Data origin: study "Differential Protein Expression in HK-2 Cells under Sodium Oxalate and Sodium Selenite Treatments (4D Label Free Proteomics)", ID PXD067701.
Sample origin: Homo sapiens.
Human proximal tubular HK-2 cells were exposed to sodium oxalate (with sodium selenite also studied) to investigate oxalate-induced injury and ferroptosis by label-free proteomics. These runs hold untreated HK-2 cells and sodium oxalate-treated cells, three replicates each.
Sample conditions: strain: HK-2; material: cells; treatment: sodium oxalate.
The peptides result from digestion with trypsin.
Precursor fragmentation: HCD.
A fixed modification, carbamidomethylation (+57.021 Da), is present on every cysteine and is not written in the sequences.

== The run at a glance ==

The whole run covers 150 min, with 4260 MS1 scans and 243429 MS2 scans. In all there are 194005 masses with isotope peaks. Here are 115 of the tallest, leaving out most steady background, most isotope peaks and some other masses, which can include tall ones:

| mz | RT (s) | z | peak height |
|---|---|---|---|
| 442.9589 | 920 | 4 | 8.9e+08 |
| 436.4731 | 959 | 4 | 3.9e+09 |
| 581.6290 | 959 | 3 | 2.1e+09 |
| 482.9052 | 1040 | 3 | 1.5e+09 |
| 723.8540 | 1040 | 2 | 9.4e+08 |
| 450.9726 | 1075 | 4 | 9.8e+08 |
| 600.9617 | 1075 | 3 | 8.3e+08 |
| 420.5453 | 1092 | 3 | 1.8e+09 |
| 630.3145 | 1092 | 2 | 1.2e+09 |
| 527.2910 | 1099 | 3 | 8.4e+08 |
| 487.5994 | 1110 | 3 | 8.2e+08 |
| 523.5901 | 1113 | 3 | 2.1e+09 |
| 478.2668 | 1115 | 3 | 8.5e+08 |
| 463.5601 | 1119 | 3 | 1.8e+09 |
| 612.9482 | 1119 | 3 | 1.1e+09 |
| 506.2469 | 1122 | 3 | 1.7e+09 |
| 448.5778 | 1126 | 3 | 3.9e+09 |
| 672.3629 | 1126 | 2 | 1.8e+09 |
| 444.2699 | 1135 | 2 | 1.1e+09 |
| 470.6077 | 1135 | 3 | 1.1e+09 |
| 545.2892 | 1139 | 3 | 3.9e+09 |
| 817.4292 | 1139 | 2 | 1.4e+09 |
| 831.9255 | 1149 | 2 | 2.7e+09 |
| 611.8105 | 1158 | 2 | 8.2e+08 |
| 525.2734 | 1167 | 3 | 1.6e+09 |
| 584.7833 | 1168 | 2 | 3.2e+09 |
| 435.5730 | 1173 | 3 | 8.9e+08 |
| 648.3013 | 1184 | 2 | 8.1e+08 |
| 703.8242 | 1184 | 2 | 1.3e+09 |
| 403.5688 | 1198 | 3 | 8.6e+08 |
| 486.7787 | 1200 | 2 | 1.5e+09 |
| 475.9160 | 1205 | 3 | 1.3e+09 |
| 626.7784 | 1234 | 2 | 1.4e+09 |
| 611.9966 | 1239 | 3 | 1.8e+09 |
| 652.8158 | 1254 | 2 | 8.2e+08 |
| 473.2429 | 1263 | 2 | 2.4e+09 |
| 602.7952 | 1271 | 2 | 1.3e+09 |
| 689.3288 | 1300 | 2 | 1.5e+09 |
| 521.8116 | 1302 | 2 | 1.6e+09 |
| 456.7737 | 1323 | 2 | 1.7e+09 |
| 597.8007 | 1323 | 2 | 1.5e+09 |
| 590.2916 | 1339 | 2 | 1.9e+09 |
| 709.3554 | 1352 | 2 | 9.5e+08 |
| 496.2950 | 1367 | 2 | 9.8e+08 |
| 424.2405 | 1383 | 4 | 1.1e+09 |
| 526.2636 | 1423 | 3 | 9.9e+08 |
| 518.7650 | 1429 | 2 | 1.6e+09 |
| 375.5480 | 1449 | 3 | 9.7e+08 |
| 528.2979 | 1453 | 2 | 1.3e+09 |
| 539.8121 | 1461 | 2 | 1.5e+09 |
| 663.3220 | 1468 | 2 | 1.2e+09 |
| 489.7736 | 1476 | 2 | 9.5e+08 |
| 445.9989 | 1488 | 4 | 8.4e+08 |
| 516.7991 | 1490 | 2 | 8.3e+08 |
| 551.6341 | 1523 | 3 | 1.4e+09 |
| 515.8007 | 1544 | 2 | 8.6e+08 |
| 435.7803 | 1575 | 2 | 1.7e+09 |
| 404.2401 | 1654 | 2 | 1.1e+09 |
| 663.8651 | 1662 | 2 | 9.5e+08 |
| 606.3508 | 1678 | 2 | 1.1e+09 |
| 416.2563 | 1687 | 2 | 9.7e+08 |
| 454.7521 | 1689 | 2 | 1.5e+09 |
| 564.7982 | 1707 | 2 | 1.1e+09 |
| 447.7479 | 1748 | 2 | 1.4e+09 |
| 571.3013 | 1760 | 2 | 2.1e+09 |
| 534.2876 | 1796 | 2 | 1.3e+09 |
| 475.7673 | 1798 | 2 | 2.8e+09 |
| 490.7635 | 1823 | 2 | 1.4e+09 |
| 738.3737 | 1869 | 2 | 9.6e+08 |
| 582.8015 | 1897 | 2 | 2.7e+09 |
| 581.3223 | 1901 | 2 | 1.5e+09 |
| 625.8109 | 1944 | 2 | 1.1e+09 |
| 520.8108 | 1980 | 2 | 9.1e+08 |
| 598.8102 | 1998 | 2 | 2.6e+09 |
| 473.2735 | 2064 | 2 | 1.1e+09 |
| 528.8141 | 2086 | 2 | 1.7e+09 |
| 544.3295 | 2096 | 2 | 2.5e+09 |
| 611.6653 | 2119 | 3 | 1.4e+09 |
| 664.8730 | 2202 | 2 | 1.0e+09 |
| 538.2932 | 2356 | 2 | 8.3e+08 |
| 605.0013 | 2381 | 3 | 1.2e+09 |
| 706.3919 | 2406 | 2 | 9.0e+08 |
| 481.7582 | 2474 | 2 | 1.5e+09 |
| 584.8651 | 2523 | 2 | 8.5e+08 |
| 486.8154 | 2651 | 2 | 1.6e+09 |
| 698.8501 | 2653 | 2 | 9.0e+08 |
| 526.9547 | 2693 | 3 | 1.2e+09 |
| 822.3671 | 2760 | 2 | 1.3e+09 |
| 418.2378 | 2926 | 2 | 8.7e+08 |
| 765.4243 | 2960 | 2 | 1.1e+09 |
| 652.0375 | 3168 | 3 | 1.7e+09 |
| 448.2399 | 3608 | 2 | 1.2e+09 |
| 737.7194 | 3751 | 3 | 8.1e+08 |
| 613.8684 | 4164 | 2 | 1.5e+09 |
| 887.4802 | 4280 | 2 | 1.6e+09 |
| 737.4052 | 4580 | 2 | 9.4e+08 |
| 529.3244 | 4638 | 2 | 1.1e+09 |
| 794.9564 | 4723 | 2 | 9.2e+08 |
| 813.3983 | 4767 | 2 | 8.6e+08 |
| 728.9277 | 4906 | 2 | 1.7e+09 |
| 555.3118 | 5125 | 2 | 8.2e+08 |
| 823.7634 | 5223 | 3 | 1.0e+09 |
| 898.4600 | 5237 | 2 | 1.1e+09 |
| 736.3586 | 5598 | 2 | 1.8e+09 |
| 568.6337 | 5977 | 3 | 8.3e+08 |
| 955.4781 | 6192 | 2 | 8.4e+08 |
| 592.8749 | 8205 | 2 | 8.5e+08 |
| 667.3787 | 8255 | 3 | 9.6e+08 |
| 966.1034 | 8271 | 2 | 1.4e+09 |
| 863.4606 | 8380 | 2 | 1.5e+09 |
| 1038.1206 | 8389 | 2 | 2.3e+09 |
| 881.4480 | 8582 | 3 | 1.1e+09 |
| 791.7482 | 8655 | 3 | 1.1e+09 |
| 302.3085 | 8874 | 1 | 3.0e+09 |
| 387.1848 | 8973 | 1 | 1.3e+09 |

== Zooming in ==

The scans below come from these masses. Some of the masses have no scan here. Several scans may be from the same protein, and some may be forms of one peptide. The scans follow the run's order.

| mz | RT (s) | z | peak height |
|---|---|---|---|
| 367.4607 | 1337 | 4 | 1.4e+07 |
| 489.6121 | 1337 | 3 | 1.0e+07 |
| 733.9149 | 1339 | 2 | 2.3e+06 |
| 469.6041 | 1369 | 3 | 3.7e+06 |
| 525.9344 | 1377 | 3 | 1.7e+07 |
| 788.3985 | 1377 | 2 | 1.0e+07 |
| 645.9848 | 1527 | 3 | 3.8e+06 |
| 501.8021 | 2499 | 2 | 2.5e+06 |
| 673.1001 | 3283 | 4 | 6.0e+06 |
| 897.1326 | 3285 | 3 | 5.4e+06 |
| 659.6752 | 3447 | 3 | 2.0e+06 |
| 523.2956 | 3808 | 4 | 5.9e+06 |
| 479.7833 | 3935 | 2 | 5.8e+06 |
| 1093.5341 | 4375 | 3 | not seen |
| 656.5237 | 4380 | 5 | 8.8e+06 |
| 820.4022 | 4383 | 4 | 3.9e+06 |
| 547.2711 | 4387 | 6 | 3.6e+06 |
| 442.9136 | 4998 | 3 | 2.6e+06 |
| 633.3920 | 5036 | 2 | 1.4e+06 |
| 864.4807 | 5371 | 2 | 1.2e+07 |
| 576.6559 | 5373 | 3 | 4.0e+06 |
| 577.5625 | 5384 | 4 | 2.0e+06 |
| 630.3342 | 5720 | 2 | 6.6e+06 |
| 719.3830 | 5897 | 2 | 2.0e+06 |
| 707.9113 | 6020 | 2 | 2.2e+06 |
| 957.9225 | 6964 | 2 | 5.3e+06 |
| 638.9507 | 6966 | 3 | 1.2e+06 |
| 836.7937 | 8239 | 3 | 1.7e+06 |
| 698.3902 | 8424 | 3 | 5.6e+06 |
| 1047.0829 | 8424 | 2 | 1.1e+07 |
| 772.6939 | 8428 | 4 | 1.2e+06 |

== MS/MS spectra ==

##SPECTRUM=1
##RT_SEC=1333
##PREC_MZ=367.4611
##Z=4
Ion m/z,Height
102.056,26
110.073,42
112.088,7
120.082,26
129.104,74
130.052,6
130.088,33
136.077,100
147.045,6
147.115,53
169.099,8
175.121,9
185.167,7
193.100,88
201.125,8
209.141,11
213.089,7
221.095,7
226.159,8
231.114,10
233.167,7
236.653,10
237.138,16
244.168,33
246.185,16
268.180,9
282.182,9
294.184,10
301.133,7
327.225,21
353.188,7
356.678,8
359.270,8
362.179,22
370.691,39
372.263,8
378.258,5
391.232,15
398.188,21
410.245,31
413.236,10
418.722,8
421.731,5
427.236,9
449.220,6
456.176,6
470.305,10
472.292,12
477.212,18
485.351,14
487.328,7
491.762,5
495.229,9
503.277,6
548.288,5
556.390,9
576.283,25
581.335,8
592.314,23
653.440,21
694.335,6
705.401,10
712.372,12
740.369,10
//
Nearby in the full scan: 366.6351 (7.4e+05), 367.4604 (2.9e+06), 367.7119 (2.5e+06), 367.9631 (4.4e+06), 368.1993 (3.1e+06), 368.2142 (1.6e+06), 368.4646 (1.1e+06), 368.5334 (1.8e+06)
ID: GYEEVHVPALKPK, probability 0.99
Source protein: U5 small nuclear ribonucleoprotein 200 kDa helicase (SNRNP200, O75643)
What each peak is: 136.08 (immonium Y), 193.10 (a2), 129.10 (y1-H2O), 147.12 (y1), 110.07 (immonium H), 244.17 (y2), 130.09 (y1-NH3), 102.06 (immonium E), 327.23 (y6^2), 653.44 (y6), 237.14 (internal VH), 485.35 (y4), 209.14 (internal VH-CO), 705.40 (y12^2), 495.23 (internal EEVH), 282.18 (internal PAL), 556.39 (y5), 226.16 (y2-H2O), 169.10 (internal PA), 372.26 (y3), 221.10 (b2), 548.29 (b10^2)

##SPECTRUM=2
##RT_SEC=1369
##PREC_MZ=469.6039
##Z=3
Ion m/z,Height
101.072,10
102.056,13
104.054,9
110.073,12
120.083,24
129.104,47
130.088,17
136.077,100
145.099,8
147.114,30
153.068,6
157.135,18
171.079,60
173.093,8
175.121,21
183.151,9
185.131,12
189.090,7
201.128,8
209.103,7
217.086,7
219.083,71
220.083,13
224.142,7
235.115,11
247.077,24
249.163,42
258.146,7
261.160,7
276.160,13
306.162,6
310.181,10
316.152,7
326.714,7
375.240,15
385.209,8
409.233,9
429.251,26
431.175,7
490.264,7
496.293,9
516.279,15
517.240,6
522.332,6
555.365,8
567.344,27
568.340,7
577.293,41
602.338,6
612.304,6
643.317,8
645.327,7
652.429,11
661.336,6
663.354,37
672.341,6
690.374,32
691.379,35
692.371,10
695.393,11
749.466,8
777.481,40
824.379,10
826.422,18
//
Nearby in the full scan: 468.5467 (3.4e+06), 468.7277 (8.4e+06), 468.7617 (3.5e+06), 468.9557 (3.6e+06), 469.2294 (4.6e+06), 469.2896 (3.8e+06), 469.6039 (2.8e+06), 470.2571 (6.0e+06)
ID: IATSEQPIAALHR, probability 0.65; else something unlisted, probability 0.35
Source protein: Serine--tRNA ligase, cytoplasmic (SARS1, P49591), if the peptide is right
What each peak is: 777.48 (y7), 567.34 (y5), 175.12 (y1), 157.14 (a2), 102.06 (immonium E), 185.13 (b2), 110.07 (immonium H), 101.07 (immonium Q), 612.30 (b6-H2O)

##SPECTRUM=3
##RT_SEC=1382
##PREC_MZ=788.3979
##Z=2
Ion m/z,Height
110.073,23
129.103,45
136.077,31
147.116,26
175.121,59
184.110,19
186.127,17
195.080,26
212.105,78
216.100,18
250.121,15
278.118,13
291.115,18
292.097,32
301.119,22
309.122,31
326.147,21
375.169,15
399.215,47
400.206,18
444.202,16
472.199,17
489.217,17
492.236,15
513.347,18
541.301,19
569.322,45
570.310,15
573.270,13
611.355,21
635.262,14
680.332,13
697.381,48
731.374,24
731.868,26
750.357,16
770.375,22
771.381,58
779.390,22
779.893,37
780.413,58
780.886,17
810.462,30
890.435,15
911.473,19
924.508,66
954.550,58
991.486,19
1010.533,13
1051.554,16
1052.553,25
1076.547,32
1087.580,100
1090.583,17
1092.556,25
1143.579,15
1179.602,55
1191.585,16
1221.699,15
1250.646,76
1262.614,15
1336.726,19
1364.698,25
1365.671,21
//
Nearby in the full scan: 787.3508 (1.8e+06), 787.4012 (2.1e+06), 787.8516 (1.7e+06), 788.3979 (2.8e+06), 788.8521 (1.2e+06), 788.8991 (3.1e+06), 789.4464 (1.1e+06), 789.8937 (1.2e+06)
ID: NPNYYNLQGISHR, probability 0.99
Source protein: U5 small nuclear ribonucleoprotein 200 kDa helicase (SNRNP200, O75643)
What each peak is: 1087.58 (y9), 212.11 (b2), 1250.65 (y10), 924.51 (y8), 175.12 (y1), 697.38 (y6), 399.22 (y3), 569.32 (y5), 779.89 (precursor-NH3^2), 309.12 (b3-NH3), 136.08 (immonium Y), 810.46 (y7), 195.08 (b2-NH3), 1364.70 (y11), 731.37 (y12^2), 110.07 (immonium H), 779.39 (precursor-H2O^2), 326.15 (b3), 184.11 (a2), 489.22 (b4), 250.12 (internal NY-CO), 375.17 (internal PNY), 278.12 (internal NY)

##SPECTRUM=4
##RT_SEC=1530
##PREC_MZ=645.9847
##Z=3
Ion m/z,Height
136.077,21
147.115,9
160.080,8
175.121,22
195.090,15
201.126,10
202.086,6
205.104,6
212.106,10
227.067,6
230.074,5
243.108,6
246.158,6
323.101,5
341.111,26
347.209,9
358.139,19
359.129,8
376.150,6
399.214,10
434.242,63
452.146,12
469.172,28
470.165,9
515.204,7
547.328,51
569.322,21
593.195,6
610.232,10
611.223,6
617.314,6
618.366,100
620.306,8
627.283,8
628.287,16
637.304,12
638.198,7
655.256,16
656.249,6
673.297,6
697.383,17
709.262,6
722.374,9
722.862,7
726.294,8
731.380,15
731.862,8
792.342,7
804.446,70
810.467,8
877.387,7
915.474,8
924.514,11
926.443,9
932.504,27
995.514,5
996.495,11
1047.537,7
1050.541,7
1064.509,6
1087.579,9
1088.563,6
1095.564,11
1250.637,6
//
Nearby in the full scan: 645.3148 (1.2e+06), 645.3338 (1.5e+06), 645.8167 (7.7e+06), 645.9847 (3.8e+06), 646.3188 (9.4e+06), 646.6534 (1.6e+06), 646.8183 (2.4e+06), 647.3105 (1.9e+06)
Against scan 3, this peptide measures about 360.15 Da heavier. Recurring here: scan 3's y3, y5, y6, y7, y8, y9, y10 and y12^2.
ID: MTQNPNYYNLQGISHR, probability 0.99
Source protein: U5 small nuclear ribonucleoprotein 200 kDa helicase (SNRNP200, O75643)
What each peak is: 175.12 (y1), 569.32 (y5), 136.08 (immonium Y), 697.38 (y6), 731.38 (y12^2), 924.51 (y8), 399.21 (y3), 1087.58 (y9), 722.37 (y12-H2O^2), 810.47 (y7), 722.86 (y12-NH3^2), 205.10 (a2), 1250.64 (y10), 617.31 (y10-NH3^2)

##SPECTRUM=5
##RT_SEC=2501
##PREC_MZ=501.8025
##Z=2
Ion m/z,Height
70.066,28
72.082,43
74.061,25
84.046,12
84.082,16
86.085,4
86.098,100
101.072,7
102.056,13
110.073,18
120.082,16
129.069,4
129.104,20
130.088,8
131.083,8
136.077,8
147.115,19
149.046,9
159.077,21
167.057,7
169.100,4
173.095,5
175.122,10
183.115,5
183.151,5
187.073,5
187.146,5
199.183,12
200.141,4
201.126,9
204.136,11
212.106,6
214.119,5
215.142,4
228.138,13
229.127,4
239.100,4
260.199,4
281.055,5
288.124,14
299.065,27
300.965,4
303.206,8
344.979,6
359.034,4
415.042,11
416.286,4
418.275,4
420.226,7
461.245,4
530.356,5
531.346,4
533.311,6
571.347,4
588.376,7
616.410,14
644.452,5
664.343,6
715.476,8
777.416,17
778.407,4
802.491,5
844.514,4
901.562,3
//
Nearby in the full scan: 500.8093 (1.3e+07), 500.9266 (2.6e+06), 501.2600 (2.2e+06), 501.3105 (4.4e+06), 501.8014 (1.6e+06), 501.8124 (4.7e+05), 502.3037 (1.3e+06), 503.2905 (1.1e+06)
ID: TGEVLSLVGK, probability 0.99
Source protein: U5 small nuclear ribonucleoprotein 200 kDa helicase (SNRNP200, O75643)
What each peak is: 86.10 (immonium L/I), 72.08 (immonium V), 74.06 (a1), 159.08 (b2), 129.10 (y1-H2O), 147.12 (y1), 84.08 (immonium K-NH3), 616.41 (y6), 288.12 (b3), 102.06 (immonium E), 84.05 (immonium E-H2O), 204.14 (y2), 201.13 (internal LS), 130.09 (y1-NH3), 715.48 (y7), 303.21 (y3), 131.08 (a2), 183.12 (internal LS-H2O), 187.07 (internal GE), 416.29 (y4), 844.51 (y8)

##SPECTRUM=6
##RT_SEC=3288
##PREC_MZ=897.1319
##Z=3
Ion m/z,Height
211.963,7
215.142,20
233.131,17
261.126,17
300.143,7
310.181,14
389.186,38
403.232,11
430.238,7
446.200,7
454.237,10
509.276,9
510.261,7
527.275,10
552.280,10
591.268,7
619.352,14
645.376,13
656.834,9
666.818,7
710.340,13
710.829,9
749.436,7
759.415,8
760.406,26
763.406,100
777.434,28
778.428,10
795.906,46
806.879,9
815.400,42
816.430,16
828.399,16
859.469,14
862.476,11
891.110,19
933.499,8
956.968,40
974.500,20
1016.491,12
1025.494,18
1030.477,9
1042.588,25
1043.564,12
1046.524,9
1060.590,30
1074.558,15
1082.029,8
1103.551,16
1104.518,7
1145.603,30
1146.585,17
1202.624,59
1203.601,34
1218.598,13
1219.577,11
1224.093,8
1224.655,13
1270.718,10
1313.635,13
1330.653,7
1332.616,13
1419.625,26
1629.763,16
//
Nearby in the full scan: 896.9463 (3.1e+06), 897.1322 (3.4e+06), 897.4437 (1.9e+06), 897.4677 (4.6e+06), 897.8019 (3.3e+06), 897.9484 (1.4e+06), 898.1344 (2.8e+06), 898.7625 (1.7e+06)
ID: EIGNLLHPSVPISNDEDVDNKVER, probability 0.99
Source protein: Serine--tRNA ligase, cytoplasmic (SARS1, P49591)
What each peak is: 815.40 (y14^2), 956.97 (y17^2), 1060.59 (b10), 777.43 (b7), 1419.63 (y12), 760.41 (y6), 1042.59 (b10-H2O), 215.14 (a2), 974.50 (y8), 891.11 (precursor-H2O^3), 1025.49 (y18^2), 1629.76 (y14), 1103.55 (y9), 859.47 (y7), 1332.62 (y11), 645.38 (y5), 710.34 (y12^2), 1016.49 (y18-H2O^2), 1043.56 (b10-NH3), 403.23 (y3), 527.28 (b5), 1270.72 (b12), 552.28 (y9^2), 509.28 (b5-H2O), 806.88 (y14-NH3^2), 759.42 (b7-H2O), 1224.09 (y22^2), 1082.03 (y19^2), 749.44 (a7), 430.24 (y7^2), 510.26 (b5-NH3), 666.82 (y11^2)
Likely also present: MAPYQGPDAVPGALDYK, charge 2, m/z 896.95; its peaks: 310.18 (y2), 591.27 (b5), 763.41 (y7), 862.48 (y8), 1030.48 (b10)

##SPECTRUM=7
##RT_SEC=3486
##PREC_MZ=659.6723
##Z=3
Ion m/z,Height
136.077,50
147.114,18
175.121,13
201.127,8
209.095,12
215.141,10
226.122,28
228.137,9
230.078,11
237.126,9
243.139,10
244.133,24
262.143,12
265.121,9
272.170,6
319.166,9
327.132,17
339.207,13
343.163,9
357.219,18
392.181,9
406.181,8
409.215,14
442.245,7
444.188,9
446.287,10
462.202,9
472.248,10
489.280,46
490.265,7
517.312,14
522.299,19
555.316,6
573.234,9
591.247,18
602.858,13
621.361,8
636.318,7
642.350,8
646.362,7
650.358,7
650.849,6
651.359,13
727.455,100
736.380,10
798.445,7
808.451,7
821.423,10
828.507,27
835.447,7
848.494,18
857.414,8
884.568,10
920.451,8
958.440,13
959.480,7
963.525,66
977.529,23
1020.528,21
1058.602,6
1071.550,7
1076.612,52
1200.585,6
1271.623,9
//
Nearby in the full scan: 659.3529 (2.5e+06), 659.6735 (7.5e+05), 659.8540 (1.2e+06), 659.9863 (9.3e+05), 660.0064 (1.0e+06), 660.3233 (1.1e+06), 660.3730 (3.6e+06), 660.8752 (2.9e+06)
ID: ATYGITVAELTGDHQLCK, probability 0.80; else something unlisted, probability 0.20
Source protein: U5 small nuclear ribonucleoprotein 200 kDa helicase (SNRNP200, O75643), if the peptide is right
What each peak is: 136.08 (immonium Y), 147.11 (y1), 958.44 (y8), 821.42 (y15^2), 736.38 (y13^2), 1271.62 (y11), 392.18 (y6-NH3^2), 857.41 (y7), 636.32 (y11^2), 1071.55 (y9), 1200.59 (y10)

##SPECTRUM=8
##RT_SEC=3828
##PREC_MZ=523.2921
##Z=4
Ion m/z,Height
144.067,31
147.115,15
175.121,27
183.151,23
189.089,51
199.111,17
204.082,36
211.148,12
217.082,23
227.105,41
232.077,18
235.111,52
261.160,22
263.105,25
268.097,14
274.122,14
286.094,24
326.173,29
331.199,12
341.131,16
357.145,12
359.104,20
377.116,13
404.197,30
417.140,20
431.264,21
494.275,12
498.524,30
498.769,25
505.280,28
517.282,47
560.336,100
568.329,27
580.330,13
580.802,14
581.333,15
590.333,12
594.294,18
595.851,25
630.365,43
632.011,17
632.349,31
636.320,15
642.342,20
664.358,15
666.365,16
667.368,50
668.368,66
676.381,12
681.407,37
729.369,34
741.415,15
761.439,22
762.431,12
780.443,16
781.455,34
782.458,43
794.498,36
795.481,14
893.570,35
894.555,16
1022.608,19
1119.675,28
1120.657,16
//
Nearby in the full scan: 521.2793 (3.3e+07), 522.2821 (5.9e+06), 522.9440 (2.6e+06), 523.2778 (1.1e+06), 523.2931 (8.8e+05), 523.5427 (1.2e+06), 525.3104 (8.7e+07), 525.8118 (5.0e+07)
ID: VPLELHIQGFNISHTQTR, probability 0.85; else something unlisted, probability 0.15
Source protein: U5 small nuclear ribonucleoprotein 200 kDa helicase (SNRNP200, O75643)
What each peak is: 729.37 (y6), 632.35 (y16^3 M+1), 498.52 (y17^4), 505.28 (y4), 175.12 (y1), 642.34 (y5), 632.01 (y16^3), 664.36 (y17^3), 636.32 (y11-NH3^2), 580.80 (y10^2)

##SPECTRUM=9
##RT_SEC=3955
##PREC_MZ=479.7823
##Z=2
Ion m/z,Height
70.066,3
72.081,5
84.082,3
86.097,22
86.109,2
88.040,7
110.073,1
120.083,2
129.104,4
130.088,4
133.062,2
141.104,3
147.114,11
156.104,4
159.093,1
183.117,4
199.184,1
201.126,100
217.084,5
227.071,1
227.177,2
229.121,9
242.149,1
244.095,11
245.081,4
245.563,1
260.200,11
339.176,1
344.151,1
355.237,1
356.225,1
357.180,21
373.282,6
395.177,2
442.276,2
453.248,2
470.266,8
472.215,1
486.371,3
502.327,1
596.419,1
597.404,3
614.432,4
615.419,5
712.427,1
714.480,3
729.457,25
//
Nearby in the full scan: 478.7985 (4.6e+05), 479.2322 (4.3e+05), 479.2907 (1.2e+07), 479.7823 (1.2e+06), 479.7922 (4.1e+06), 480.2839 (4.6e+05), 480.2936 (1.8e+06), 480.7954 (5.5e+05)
ID: DEVLEILK, probability 0.99
Source protein: U5 small nuclear ribonucleoprotein 200 kDa helicase (SNRNP200, O75643)
What each peak is: 86.10 (immonium L/I), 147.11 (y1), 260.20 (y2), 88.04 (a1), 373.28 (y3), 217.08 (a2), 72.08 (immonium V), 615.42 (y5), 245.08 (b2), 130.09 (y1-NH3), 129.10 (y1-H2O), 597.40 (y5-H2O), 714.48 (y6), 84.08 (immonium K-NH3), 344.15 (b3), 227.07 (b2-H2O), 502.33 (y4)

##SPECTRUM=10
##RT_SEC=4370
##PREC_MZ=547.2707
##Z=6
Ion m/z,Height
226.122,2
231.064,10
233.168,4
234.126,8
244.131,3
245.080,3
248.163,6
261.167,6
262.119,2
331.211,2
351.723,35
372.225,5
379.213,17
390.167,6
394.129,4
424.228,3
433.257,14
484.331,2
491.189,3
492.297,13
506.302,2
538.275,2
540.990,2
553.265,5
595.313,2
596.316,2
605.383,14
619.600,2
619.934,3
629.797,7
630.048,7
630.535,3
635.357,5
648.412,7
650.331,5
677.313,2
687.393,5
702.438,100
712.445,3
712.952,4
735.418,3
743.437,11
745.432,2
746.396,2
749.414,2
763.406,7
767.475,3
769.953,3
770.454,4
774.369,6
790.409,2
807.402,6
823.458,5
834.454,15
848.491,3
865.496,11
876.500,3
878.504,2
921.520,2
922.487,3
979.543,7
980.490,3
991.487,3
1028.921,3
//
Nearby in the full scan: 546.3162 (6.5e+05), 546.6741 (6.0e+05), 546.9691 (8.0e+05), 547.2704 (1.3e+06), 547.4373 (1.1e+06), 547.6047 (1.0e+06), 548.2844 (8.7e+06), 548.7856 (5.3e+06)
ID: FLYEPLPVESHLDHCMHDHFNAEIVTK, probability 0.60; else something unlisted, probability 0.40
Source protein: U5 small nuclear ribonucleoprotein 200 kDa helicase (SNRNP200, O75643), if the peptide is right
What each peak is: 379.21 (y7-NH3^2), 763.41 (b6), 248.16 (y2), 261.17 (b2), 553.27 (b4), 650.33 (b5), 233.17 (a2), 424.23 (b3), 735.42 (a6), 921.52 (y8)

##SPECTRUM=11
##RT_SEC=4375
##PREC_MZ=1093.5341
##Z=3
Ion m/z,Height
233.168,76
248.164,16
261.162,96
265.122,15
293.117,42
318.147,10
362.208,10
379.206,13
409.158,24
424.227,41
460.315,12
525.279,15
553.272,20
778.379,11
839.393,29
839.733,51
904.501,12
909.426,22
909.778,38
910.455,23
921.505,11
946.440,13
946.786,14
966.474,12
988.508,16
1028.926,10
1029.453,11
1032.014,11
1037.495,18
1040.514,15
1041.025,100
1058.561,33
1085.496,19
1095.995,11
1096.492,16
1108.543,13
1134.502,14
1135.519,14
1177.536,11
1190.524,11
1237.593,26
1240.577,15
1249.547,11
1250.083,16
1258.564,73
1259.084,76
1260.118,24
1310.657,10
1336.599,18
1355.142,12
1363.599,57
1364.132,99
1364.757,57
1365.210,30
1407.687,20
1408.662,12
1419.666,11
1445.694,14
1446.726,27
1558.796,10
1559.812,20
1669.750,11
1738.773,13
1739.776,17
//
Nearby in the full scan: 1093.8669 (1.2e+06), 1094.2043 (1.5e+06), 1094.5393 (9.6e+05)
ID: FLYEPLPVESHLDHCMHDHFNAEIVTK, probability 0.90
Source protein: U5 small nuclear ribonucleoprotein 200 kDa helicase (SNRNP200, O75643)
What each peak is: 261.16 (b2), 233.17 (a2), 1258.56 (y21^2), 424.23 (b3), 1058.56 (y9), 553.27 (b4), 1336.60 (b22-H2O^2), 1739.78 (y14 M+1), 1096.49 (y18^2 M+1), 1250.08 (y21-NH3^2), 248.16 (y2), 379.21 (y7-NH3^2), 1738.77 (y14), 460.32 (y4), 1355.14 (y23-NH3^2), 1419.67 (y24-NH3^2), 1249.55 (y21-H2O^2), 1096.00 (y18^2), 921.51 (y8), 1310.66 (y11)

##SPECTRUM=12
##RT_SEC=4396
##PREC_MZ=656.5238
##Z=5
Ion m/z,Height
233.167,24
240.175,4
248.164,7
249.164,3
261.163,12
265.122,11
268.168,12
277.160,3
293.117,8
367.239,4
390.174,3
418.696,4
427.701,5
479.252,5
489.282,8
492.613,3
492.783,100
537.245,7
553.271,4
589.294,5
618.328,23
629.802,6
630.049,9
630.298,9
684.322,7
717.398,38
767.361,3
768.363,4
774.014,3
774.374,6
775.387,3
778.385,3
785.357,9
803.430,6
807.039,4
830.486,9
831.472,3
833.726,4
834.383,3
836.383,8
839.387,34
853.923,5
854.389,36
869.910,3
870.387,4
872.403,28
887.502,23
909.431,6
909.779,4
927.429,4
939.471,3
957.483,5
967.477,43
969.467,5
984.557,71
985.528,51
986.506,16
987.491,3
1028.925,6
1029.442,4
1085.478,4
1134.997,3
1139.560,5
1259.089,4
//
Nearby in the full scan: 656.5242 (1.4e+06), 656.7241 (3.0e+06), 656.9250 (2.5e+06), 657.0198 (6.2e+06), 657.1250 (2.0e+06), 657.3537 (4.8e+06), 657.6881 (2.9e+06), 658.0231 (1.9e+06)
The same neutral mass as scan 11, at another charge and at about the same time. Recurring here: that scan's b2, b4 and y2.
ID: FLYEPLPVESHLDHCMHDHFNAEIVTK, probability 0.90
Source protein: U5 small nuclear ribonucleoprotein 200 kDa helicase (SNRNP200, O75643)
What each peak is: 839.39 (y21^3), 233.17 (a2), 261.16 (b2), 248.16 (y2), 909.43 (y23^3), 807.04 (y20^3), 927.43 (y15^2), 553.27 (b4), 774.01 (y19^3), 869.91 (y14^2)

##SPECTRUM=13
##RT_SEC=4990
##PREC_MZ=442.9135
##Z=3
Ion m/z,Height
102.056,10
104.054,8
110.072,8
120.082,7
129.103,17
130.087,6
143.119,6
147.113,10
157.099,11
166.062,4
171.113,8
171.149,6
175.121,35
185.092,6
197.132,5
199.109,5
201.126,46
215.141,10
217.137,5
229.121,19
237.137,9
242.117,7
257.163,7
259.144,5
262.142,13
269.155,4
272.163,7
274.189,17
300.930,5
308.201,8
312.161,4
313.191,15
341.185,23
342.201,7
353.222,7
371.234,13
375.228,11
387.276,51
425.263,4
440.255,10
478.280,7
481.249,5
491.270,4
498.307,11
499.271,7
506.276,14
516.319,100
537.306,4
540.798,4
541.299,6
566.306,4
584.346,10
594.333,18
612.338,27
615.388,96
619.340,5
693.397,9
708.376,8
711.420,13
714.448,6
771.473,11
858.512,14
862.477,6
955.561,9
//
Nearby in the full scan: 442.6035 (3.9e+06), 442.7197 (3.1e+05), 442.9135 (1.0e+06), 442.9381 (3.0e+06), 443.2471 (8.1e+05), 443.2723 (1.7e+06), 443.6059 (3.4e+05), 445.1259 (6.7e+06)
ID: DLVHTAALMLDK, probability 0.85; else something unlisted, probability 0.15
Source protein: U5 small nuclear ribonucleoprotein 200 kDa helicase (SNRNP200, O75643)
What each peak is: 201.13 (a2), 229.12 (b2), 129.10 (y1-H2O), 506.28 (y4), 262.14 (y2), 375.23 (y3), 147.11 (y1), 708.38 (b7), 110.07 (immonium H), 104.05 (immonium M), 541.30 (y10-NH3^2), 862.48 (y8), 130.09 (y1-NH3), 619.34 (y5), 566.31 (b5), 491.27 (y9-H2O^2), 540.80 (y10-H2O^2)

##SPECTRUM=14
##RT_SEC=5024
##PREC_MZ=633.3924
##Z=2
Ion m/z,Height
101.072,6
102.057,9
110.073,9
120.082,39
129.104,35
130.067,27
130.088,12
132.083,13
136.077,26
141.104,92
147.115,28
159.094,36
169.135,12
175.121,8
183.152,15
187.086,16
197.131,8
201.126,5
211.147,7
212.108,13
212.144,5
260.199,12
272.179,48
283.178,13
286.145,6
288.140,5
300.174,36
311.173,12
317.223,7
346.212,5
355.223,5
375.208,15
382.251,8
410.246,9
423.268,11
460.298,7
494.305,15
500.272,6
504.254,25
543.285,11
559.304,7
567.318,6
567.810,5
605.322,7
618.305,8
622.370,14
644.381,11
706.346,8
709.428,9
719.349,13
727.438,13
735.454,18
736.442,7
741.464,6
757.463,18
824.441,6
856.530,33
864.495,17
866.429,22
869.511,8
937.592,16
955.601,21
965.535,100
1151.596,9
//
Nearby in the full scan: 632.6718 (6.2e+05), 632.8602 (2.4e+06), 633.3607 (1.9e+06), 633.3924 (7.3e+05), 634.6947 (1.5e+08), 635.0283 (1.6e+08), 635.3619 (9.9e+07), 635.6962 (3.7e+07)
ID: GGPVVVLVQLER, probability 0.85; else something unlisted, probability 0.15
Source protein: U5 small nuclear ribonucleoprotein 200 kDa helicase (SNRNP200, O75643)
What each peak is: 856.53 (y7), 955.60 (y8), 757.46 (y6), 937.59 (y8-H2O), 283.18 (a4), 212.11 (b3), 311.17 (b4), 644.38 (y5), 410.25 (b5), 102.06 (immonium E), 382.25 (a5), 175.12 (y1), 101.07 (immonium Q)

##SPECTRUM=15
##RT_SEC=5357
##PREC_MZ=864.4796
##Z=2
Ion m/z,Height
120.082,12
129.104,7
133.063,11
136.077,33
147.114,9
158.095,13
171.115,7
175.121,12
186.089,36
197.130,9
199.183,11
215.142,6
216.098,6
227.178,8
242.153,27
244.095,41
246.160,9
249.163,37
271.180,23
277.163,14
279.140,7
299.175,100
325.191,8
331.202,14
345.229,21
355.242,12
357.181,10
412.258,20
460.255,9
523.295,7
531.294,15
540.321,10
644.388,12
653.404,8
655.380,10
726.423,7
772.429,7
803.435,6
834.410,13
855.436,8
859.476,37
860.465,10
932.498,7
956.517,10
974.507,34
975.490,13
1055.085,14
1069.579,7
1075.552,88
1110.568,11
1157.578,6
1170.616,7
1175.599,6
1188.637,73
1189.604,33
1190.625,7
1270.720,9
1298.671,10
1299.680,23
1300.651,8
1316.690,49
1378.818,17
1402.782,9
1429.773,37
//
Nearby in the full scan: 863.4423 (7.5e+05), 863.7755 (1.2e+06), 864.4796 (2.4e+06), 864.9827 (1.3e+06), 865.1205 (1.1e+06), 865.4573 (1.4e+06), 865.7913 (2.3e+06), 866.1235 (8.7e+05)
ID: NALLQLTDSQIADVAR, probability 0.99
Source protein: U5 small nuclear ribonucleoprotein 200 kDa helicase (SNRNP200, O75643)
What each peak is: 299.18 (b3), 1075.55 (y10), 1188.64 (y11), 1316.69 (y12), 1429.77 (y13), 859.48 (y8), 186.09 (b2), 974.51 (y9), 242.15 (internal LQ), 271.18 (a3), 1299.68 (y12-NH3), 345.23 (y3), 412.26 (b4), 531.29 (y5), 158.10 (a2), 175.12 (y1), 644.39 (y6), 199.18 (internal LL-CO), 540.32 (b5), 956.52 (b9), 1298.67 (y12-H2O), 246.16 (y2), 197.13 (internal LT-H2O), 460.26 (y4), 653.40 (b6), 227.18 (internal LL), 523.30 (b5-NH3), 171.12 (internal VA), 1170.62 (y11-H2O), 215.14 (internal LT), 216.10 (internal SQ)
Likely also present: DQLQTFSEEHPVLLTEAPLNPSK, charge 3, m/z 865.12; its peaks: 147.11 (y1), 244.10 (b2), 331.20 (y3), 357.18 (b3), 726.42 (y7), 1378.82 (y13)

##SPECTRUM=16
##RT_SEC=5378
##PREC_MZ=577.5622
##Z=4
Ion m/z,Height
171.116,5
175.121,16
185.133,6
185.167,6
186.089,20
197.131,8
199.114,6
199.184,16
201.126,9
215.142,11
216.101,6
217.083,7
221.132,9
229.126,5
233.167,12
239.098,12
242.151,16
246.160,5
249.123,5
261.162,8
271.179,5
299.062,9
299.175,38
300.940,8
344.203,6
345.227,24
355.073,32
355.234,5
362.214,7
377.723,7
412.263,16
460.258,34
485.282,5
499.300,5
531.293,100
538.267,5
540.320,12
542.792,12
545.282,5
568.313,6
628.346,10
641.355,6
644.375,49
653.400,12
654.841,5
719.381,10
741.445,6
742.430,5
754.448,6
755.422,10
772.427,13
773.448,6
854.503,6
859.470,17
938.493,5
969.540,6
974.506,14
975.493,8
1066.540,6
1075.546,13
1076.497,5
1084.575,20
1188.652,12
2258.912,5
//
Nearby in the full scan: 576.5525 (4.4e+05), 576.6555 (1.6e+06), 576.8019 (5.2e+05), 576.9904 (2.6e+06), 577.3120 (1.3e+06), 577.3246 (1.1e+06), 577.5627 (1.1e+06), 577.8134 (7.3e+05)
ID: NALLQLTDSQIADVARFCNR selected as M+2, probability 0.75; else something unlisted, probability 0.25
Source protein: U5 small nuclear ribonucleoprotein 200 kDa helicase (SNRNP200, O75643), if the peptide is right
What each peak is: 299.18 (b3), 1084.58 (b10), 186.09 (b2), 175.12 (y1), 412.26 (b4), 540.32 (b5), 653.40 (b6), 754.45 (b7), 938.49 (b9-H2O), 271.18 (a3)

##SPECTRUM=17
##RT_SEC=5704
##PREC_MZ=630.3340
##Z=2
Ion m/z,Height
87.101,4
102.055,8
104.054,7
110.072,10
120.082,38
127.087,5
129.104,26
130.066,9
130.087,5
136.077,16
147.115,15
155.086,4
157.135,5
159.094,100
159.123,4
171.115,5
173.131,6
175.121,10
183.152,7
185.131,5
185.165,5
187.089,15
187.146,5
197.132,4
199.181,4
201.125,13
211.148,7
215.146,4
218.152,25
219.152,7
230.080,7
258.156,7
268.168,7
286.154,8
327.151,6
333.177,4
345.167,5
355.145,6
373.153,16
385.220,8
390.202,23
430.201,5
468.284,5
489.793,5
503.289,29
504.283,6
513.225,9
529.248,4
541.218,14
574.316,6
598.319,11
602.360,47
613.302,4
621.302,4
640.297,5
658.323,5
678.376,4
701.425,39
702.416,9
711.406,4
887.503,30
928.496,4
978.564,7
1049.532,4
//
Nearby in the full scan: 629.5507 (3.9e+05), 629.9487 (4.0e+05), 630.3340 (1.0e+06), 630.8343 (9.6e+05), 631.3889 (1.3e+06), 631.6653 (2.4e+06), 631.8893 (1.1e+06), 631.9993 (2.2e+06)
ID: EGWWVVIGDAK, probability 0.99
Source protein: U5 small nuclear ribonucleoprotein 200 kDa helicase (SNRNP200, O75643)
What each peak is: 159.09 (immonium W), 602.36 (y6), 701.43 (y7), 887.50 (y8), 503.29 (y5), 129.10 (y1-H2O), 218.15 (y2), 390.20 (y4), 373.15 (b3), 147.12 (y1), 541.22 (b4-H2O), 201.13 (y2-NH3), 102.06 (a1), 355.15 (b3-H2O), 130.09 (y1-NH3), 640.30 (b5-H2O), 171.12 (internal IG), 333.18 (y3)

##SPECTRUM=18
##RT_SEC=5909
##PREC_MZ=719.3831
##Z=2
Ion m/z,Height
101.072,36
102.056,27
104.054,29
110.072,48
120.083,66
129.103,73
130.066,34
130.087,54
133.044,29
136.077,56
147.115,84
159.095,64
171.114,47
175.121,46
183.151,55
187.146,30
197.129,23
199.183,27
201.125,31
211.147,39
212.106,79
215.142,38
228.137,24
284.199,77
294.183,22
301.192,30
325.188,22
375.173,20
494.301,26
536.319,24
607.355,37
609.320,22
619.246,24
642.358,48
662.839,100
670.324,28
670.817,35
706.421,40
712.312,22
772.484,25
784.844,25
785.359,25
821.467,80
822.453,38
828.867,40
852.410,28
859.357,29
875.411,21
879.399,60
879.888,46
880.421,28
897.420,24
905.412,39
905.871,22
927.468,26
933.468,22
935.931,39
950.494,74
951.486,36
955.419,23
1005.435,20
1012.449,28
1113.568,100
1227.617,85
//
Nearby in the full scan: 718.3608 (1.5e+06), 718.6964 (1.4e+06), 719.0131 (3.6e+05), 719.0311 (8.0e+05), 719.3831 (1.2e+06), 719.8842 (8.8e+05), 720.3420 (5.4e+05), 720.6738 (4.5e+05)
ID: LPNYEDVATFLR, probability 0.99
Source protein: U5 small nuclear ribonucleoprotein 200 kDa helicase (SNRNP200, O75643)
What each peak is: 1113.57 (y9), 662.84 (y11^2), 1227.62 (y10), 821.47 (y7), 950.49 (y8), 120.08 (immonium F), 136.08 (immonium Y), 183.15 (a2), 175.12 (y1), 706.42 (y6), 211.15 (b2), 607.36 (y5), 102.06 (immonium E), 536.32 (y4), 619.25 (internal PNYED), 325.19 (b3), 933.47 (y8-NH3)

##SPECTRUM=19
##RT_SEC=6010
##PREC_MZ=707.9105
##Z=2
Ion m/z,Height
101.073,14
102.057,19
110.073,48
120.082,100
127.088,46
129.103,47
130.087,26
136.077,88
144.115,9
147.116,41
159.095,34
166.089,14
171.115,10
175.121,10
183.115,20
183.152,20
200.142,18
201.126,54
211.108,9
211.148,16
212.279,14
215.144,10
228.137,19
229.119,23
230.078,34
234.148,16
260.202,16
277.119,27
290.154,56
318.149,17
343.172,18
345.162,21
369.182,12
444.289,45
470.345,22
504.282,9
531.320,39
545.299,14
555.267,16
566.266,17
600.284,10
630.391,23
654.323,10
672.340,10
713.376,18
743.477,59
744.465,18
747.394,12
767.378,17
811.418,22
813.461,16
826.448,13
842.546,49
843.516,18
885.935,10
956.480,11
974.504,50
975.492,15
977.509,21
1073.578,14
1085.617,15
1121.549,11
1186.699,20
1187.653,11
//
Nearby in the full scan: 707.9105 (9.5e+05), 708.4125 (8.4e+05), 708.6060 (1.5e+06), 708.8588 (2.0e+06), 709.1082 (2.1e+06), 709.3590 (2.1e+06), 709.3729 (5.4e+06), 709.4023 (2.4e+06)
ID: EVTGWVLVSPLSK, probability 0.99
Source protein: Insulin-like growth factor-binding protein 7 (IGFBP7, Q16270)
What each peak is: 743.48 (y7), 201.13 (a2), 842.55 (y8), 129.10 (y1-H2O), 444.29 (y4), 147.12 (y1), 531.32 (y5), 159.10 (immonium W), 130.09 (y1-NH3), 229.12 (b2), 630.39 (y6), 345.16 (internal TGW), 1186.70 (y11), 102.06 (a1), 234.15 (y2), 555.27 (b5-H2O), 369.18 (b4-H2O), 672.34 (b6), 654.32 (b6-H2O), 211.11 (b2-H2O)

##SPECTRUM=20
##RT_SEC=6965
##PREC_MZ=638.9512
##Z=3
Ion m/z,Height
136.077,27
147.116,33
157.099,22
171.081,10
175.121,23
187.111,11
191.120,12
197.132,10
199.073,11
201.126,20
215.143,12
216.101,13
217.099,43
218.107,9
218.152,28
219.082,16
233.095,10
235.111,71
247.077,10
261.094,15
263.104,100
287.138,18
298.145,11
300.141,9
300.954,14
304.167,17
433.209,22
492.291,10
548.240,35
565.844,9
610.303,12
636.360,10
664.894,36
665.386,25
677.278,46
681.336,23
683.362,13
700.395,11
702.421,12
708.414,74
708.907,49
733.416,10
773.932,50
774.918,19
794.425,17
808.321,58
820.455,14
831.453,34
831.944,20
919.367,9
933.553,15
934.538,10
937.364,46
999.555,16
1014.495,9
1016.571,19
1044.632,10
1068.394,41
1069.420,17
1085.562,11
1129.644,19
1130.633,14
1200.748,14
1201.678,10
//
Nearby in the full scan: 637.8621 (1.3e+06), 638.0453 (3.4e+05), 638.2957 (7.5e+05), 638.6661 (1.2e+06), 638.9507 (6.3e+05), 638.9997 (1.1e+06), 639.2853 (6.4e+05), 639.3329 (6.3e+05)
ID: GVESVFDIMEMEDEER, probability 0.99
Source protein: U5 small nuclear ribonucleoprotein 200 kDa helicase (SNRNP200, O75643)
What each peak is: 808.32 (y6), 937.36 (y7), 677.28 (y5), 1068.39 (y8), 548.24 (y4), 175.12 (y1), 433.21 (y3), 157.10 (b2), 287.14 (y2-NH3), 304.17 (y2), 919.37 (y7-H2O)

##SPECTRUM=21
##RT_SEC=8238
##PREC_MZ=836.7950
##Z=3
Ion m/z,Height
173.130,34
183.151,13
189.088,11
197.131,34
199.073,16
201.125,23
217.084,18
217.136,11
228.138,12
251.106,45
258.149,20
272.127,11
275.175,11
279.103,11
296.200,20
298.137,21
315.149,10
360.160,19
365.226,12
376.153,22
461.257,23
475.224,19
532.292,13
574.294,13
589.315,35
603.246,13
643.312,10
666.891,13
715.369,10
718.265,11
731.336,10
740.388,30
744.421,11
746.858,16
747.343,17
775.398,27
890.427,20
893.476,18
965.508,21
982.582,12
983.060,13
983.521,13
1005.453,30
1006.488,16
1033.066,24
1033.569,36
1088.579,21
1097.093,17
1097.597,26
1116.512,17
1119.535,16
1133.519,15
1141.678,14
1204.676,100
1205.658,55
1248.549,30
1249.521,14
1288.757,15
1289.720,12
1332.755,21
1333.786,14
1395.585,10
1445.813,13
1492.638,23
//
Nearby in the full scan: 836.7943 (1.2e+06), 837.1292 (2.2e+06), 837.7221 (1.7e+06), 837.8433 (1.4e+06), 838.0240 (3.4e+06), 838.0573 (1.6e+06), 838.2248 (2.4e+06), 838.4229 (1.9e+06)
ID: DTVQTYNQLLKPTLSEIELFR, probability 0.85; else something unlisted, probability 0.15
Source protein: U5 small nuclear ribonucleoprotein 200 kDa helicase (SNRNP200, O75643)
What each peak is: 1204.68 (y10), 1033.57 (y17^2 M+1), 1097.60 (y18^2 M+1), 1033.07 (y17^2), 1088.58 (y18-NH3^2), 1332.76 (y11), 298.14 (b3-H2O), 217.08 (b2), 893.48 (y7), 1097.09 (y18^2), 199.07 (b2-H2O), 666.89 (y11^2), 1445.81 (y12), 189.09 (a2)

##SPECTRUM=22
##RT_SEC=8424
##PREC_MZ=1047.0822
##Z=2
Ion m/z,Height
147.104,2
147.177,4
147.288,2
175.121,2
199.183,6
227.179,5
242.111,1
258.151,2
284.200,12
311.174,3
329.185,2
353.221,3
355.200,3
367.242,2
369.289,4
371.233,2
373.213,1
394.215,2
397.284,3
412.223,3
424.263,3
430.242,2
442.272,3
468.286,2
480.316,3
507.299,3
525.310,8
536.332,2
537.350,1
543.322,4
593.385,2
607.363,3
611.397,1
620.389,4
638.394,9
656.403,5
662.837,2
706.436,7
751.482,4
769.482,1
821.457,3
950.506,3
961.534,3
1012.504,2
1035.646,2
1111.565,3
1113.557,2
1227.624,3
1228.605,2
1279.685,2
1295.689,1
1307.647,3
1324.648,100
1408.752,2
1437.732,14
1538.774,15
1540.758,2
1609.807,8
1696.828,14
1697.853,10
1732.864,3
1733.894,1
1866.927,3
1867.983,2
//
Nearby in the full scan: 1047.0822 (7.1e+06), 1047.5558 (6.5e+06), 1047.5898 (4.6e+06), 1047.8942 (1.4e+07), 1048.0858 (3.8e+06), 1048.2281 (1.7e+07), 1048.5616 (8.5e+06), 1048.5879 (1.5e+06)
Against scan 18, this peptide measures about 655.40 Da heavier. The peaks in common include that scan's y4, y5, y6, y7, y8, y9, y10 and y11^2.
ID: LIGLSATLPNYEDVATFLR, probability 0.99
Source protein: U5 small nuclear ribonucleoprotein 200 kDa helicase (SNRNP200, O75643)
What each peak is: 1324.65 (y11), 1538.77 (y13), 1696.83 (y15), 1437.73 (y12), 284.20 (b3), 638.39 (b7-H2O), 1609.81 (y14), 706.44 (y6), 199.18 (a2), 227.18 (b2), 656.40 (b7), 369.29 (a4), 751.48 (b8-H2O), 821.46 (y7), 1227.62 (y10), 950.51 (y8), 1866.93 (y17), 397.28 (b4), 1307.65 (y11-NH3), 607.36 (y5), 662.84 (y11^2), 1113.56 (y9), 175.12 (y1), 329.19 (internal GLSA), 536.33 (y4), 371.23 (internal IGLS), 769.48 (b8), 537.35 (b6-H2O), 373.21 (internal LSAT)

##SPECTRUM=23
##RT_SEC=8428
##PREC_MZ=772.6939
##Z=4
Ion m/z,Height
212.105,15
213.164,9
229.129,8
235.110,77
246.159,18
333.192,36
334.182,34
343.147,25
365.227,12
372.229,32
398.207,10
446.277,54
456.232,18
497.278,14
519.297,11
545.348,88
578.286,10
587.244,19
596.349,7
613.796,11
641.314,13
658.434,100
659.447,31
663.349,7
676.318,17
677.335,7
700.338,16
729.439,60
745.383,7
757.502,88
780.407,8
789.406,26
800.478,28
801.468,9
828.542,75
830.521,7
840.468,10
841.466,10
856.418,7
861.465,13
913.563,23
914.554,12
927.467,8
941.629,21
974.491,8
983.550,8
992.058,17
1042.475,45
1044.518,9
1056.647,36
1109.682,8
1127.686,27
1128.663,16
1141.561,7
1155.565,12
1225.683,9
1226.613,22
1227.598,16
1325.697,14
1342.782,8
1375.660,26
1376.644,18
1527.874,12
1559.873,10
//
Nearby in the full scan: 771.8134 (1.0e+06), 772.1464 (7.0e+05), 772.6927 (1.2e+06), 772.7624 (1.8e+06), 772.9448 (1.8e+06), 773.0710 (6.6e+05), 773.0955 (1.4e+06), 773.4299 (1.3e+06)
ID: SGGPVVVLVQLEREEEVTGPVIAPLFPQK, probability 0.90
Source protein: U5 small nuclear ribonucleoprotein 200 kDa helicase (SNRNP200, O75643)
What each peak is: 729.44 (y6), 372.23 (y3), 800.48 (y7), 913.56 (y8), 497.28 (b6), 861.47 (b16^2), 365.23 (y6^2), 519.30 (y4), 398.21 (b5), 1109.68 (y10), 596.35 (b7)
Likely also present: SFVPNMIGGASQADLAVLVISAR, charge 3, m/z 772.76; its peaks: 235.11 (b2), 246.16 (y2), 333.19 (y3), 334.18 (b3), 446.28 (y4), 545.35 (y5), 658.43 (y6), 676.32 (b6), 757.50 (y7), 789.41 (b7), 828.54 (y8), 941.63 (y9), 974.49 (b10), 1056.65 (y10), 1127.69 (y11), 1342.78 (y13), 1527.87 (y16)

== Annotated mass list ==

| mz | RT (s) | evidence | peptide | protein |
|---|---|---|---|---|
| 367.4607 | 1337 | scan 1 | GYEEVHVPALKPK | SNRNP200 |
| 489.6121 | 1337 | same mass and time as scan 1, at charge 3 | GYEEVHVPALKPK | SNRNP200 |
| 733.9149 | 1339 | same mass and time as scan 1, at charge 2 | GYEEVHVPALKPK | SNRNP200 |
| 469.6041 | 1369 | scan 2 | IATSEQPIAALHR (uncertain) | SARS1, if the peptide is right |
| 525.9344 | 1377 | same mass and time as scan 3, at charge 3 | NPNYYNLQGISHR | SNRNP200 |
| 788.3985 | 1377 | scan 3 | NPNYYNLQGISHR | SNRNP200 |
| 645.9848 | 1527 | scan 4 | MTQNPNYYNLQGISHR | SNRNP200 |
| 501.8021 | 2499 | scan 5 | TGEVLSLVGK | SNRNP200 |
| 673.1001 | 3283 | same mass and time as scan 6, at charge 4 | EIGNLLHPSVPISNDEDVDNKVER | SARS1 |
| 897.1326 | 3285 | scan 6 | EIGNLLHPSVPISNDEDVDNKVER | SARS1 |
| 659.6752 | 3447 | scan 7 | ATYGITVAELTGDHQLCK (uncertain) | SNRNP200, if the peptide is right |
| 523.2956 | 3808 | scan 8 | VPLELHIQGFNISHTQTR | SNRNP200 |
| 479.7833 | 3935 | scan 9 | DEVLEILK | SNRNP200 |
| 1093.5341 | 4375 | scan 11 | FLYEPLPVESHLDHCMHDHFNAEIVTK | SNRNP200 |
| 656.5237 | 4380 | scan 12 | FLYEPLPVESHLDHCMHDHFNAEIVTK | SNRNP200 |
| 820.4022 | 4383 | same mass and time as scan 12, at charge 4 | FLYEPLPVESHLDHCMHDHFNAEIVTK | SNRNP200 |
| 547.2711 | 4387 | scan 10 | FLYEPLPVESHLDHCMHDHFNAEIVTK (uncertain) | SNRNP200, if the peptide is right |
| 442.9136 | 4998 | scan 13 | DLVHTAALMLDK | SNRNP200 |
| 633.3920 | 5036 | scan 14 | GGPVVVLVQLER | SNRNP200 |
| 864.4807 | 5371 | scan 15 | NALLQLTDSQIADVAR | SNRNP200 |
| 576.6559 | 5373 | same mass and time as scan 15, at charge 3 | NALLQLTDSQIADVAR | SNRNP200 |
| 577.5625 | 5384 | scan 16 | NALLQLTDSQIADVARFCNR selected as M+2 (uncertain) | SNRNP200, if the peptide is right |
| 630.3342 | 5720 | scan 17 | EGWWVVIGDAK | SNRNP200 |
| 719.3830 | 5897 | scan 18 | LPNYEDVATFLR | SNRNP200 |
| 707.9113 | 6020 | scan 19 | EVTGWVLVSPLSK | IGFBP7 |
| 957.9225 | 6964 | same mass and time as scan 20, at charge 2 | GVESVFDIMEMEDEER | SNRNP200 |
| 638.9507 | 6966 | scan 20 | GVESVFDIMEMEDEER | SNRNP200 |
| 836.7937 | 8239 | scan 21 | DTVQTYNQLLKPTLSEIELFR | SNRNP200 |
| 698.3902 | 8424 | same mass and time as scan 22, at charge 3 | LIGLSATLPNYEDVATFLR | SNRNP200 |
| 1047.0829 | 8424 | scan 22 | LIGLSATLPNYEDVATFLR | SNRNP200 |
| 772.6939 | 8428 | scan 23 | SGGPVVVLVQLEREEEVTGPVIAPLFPQK | SNRNP200 |

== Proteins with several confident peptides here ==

- Scans 1, 3, 4, 5, 8, 9, 11, 12, 13, 14, 15, 17, 18, 20, 21, 22 and 23: 16 peptides of U5 small nuclear ribonucleoprotein 200 kDa helicase (SNRNP200, O75643). These scans cover residues 37-46, 287-294, 441-453, 648-666, 955-966, 996-1016, 1521-1538, 1717-1743, 1764-1779, 1978-2009, 2031-2059 and 2062-2072 of its 2136 residues. Scans 7, 10 and 16 may belong here too.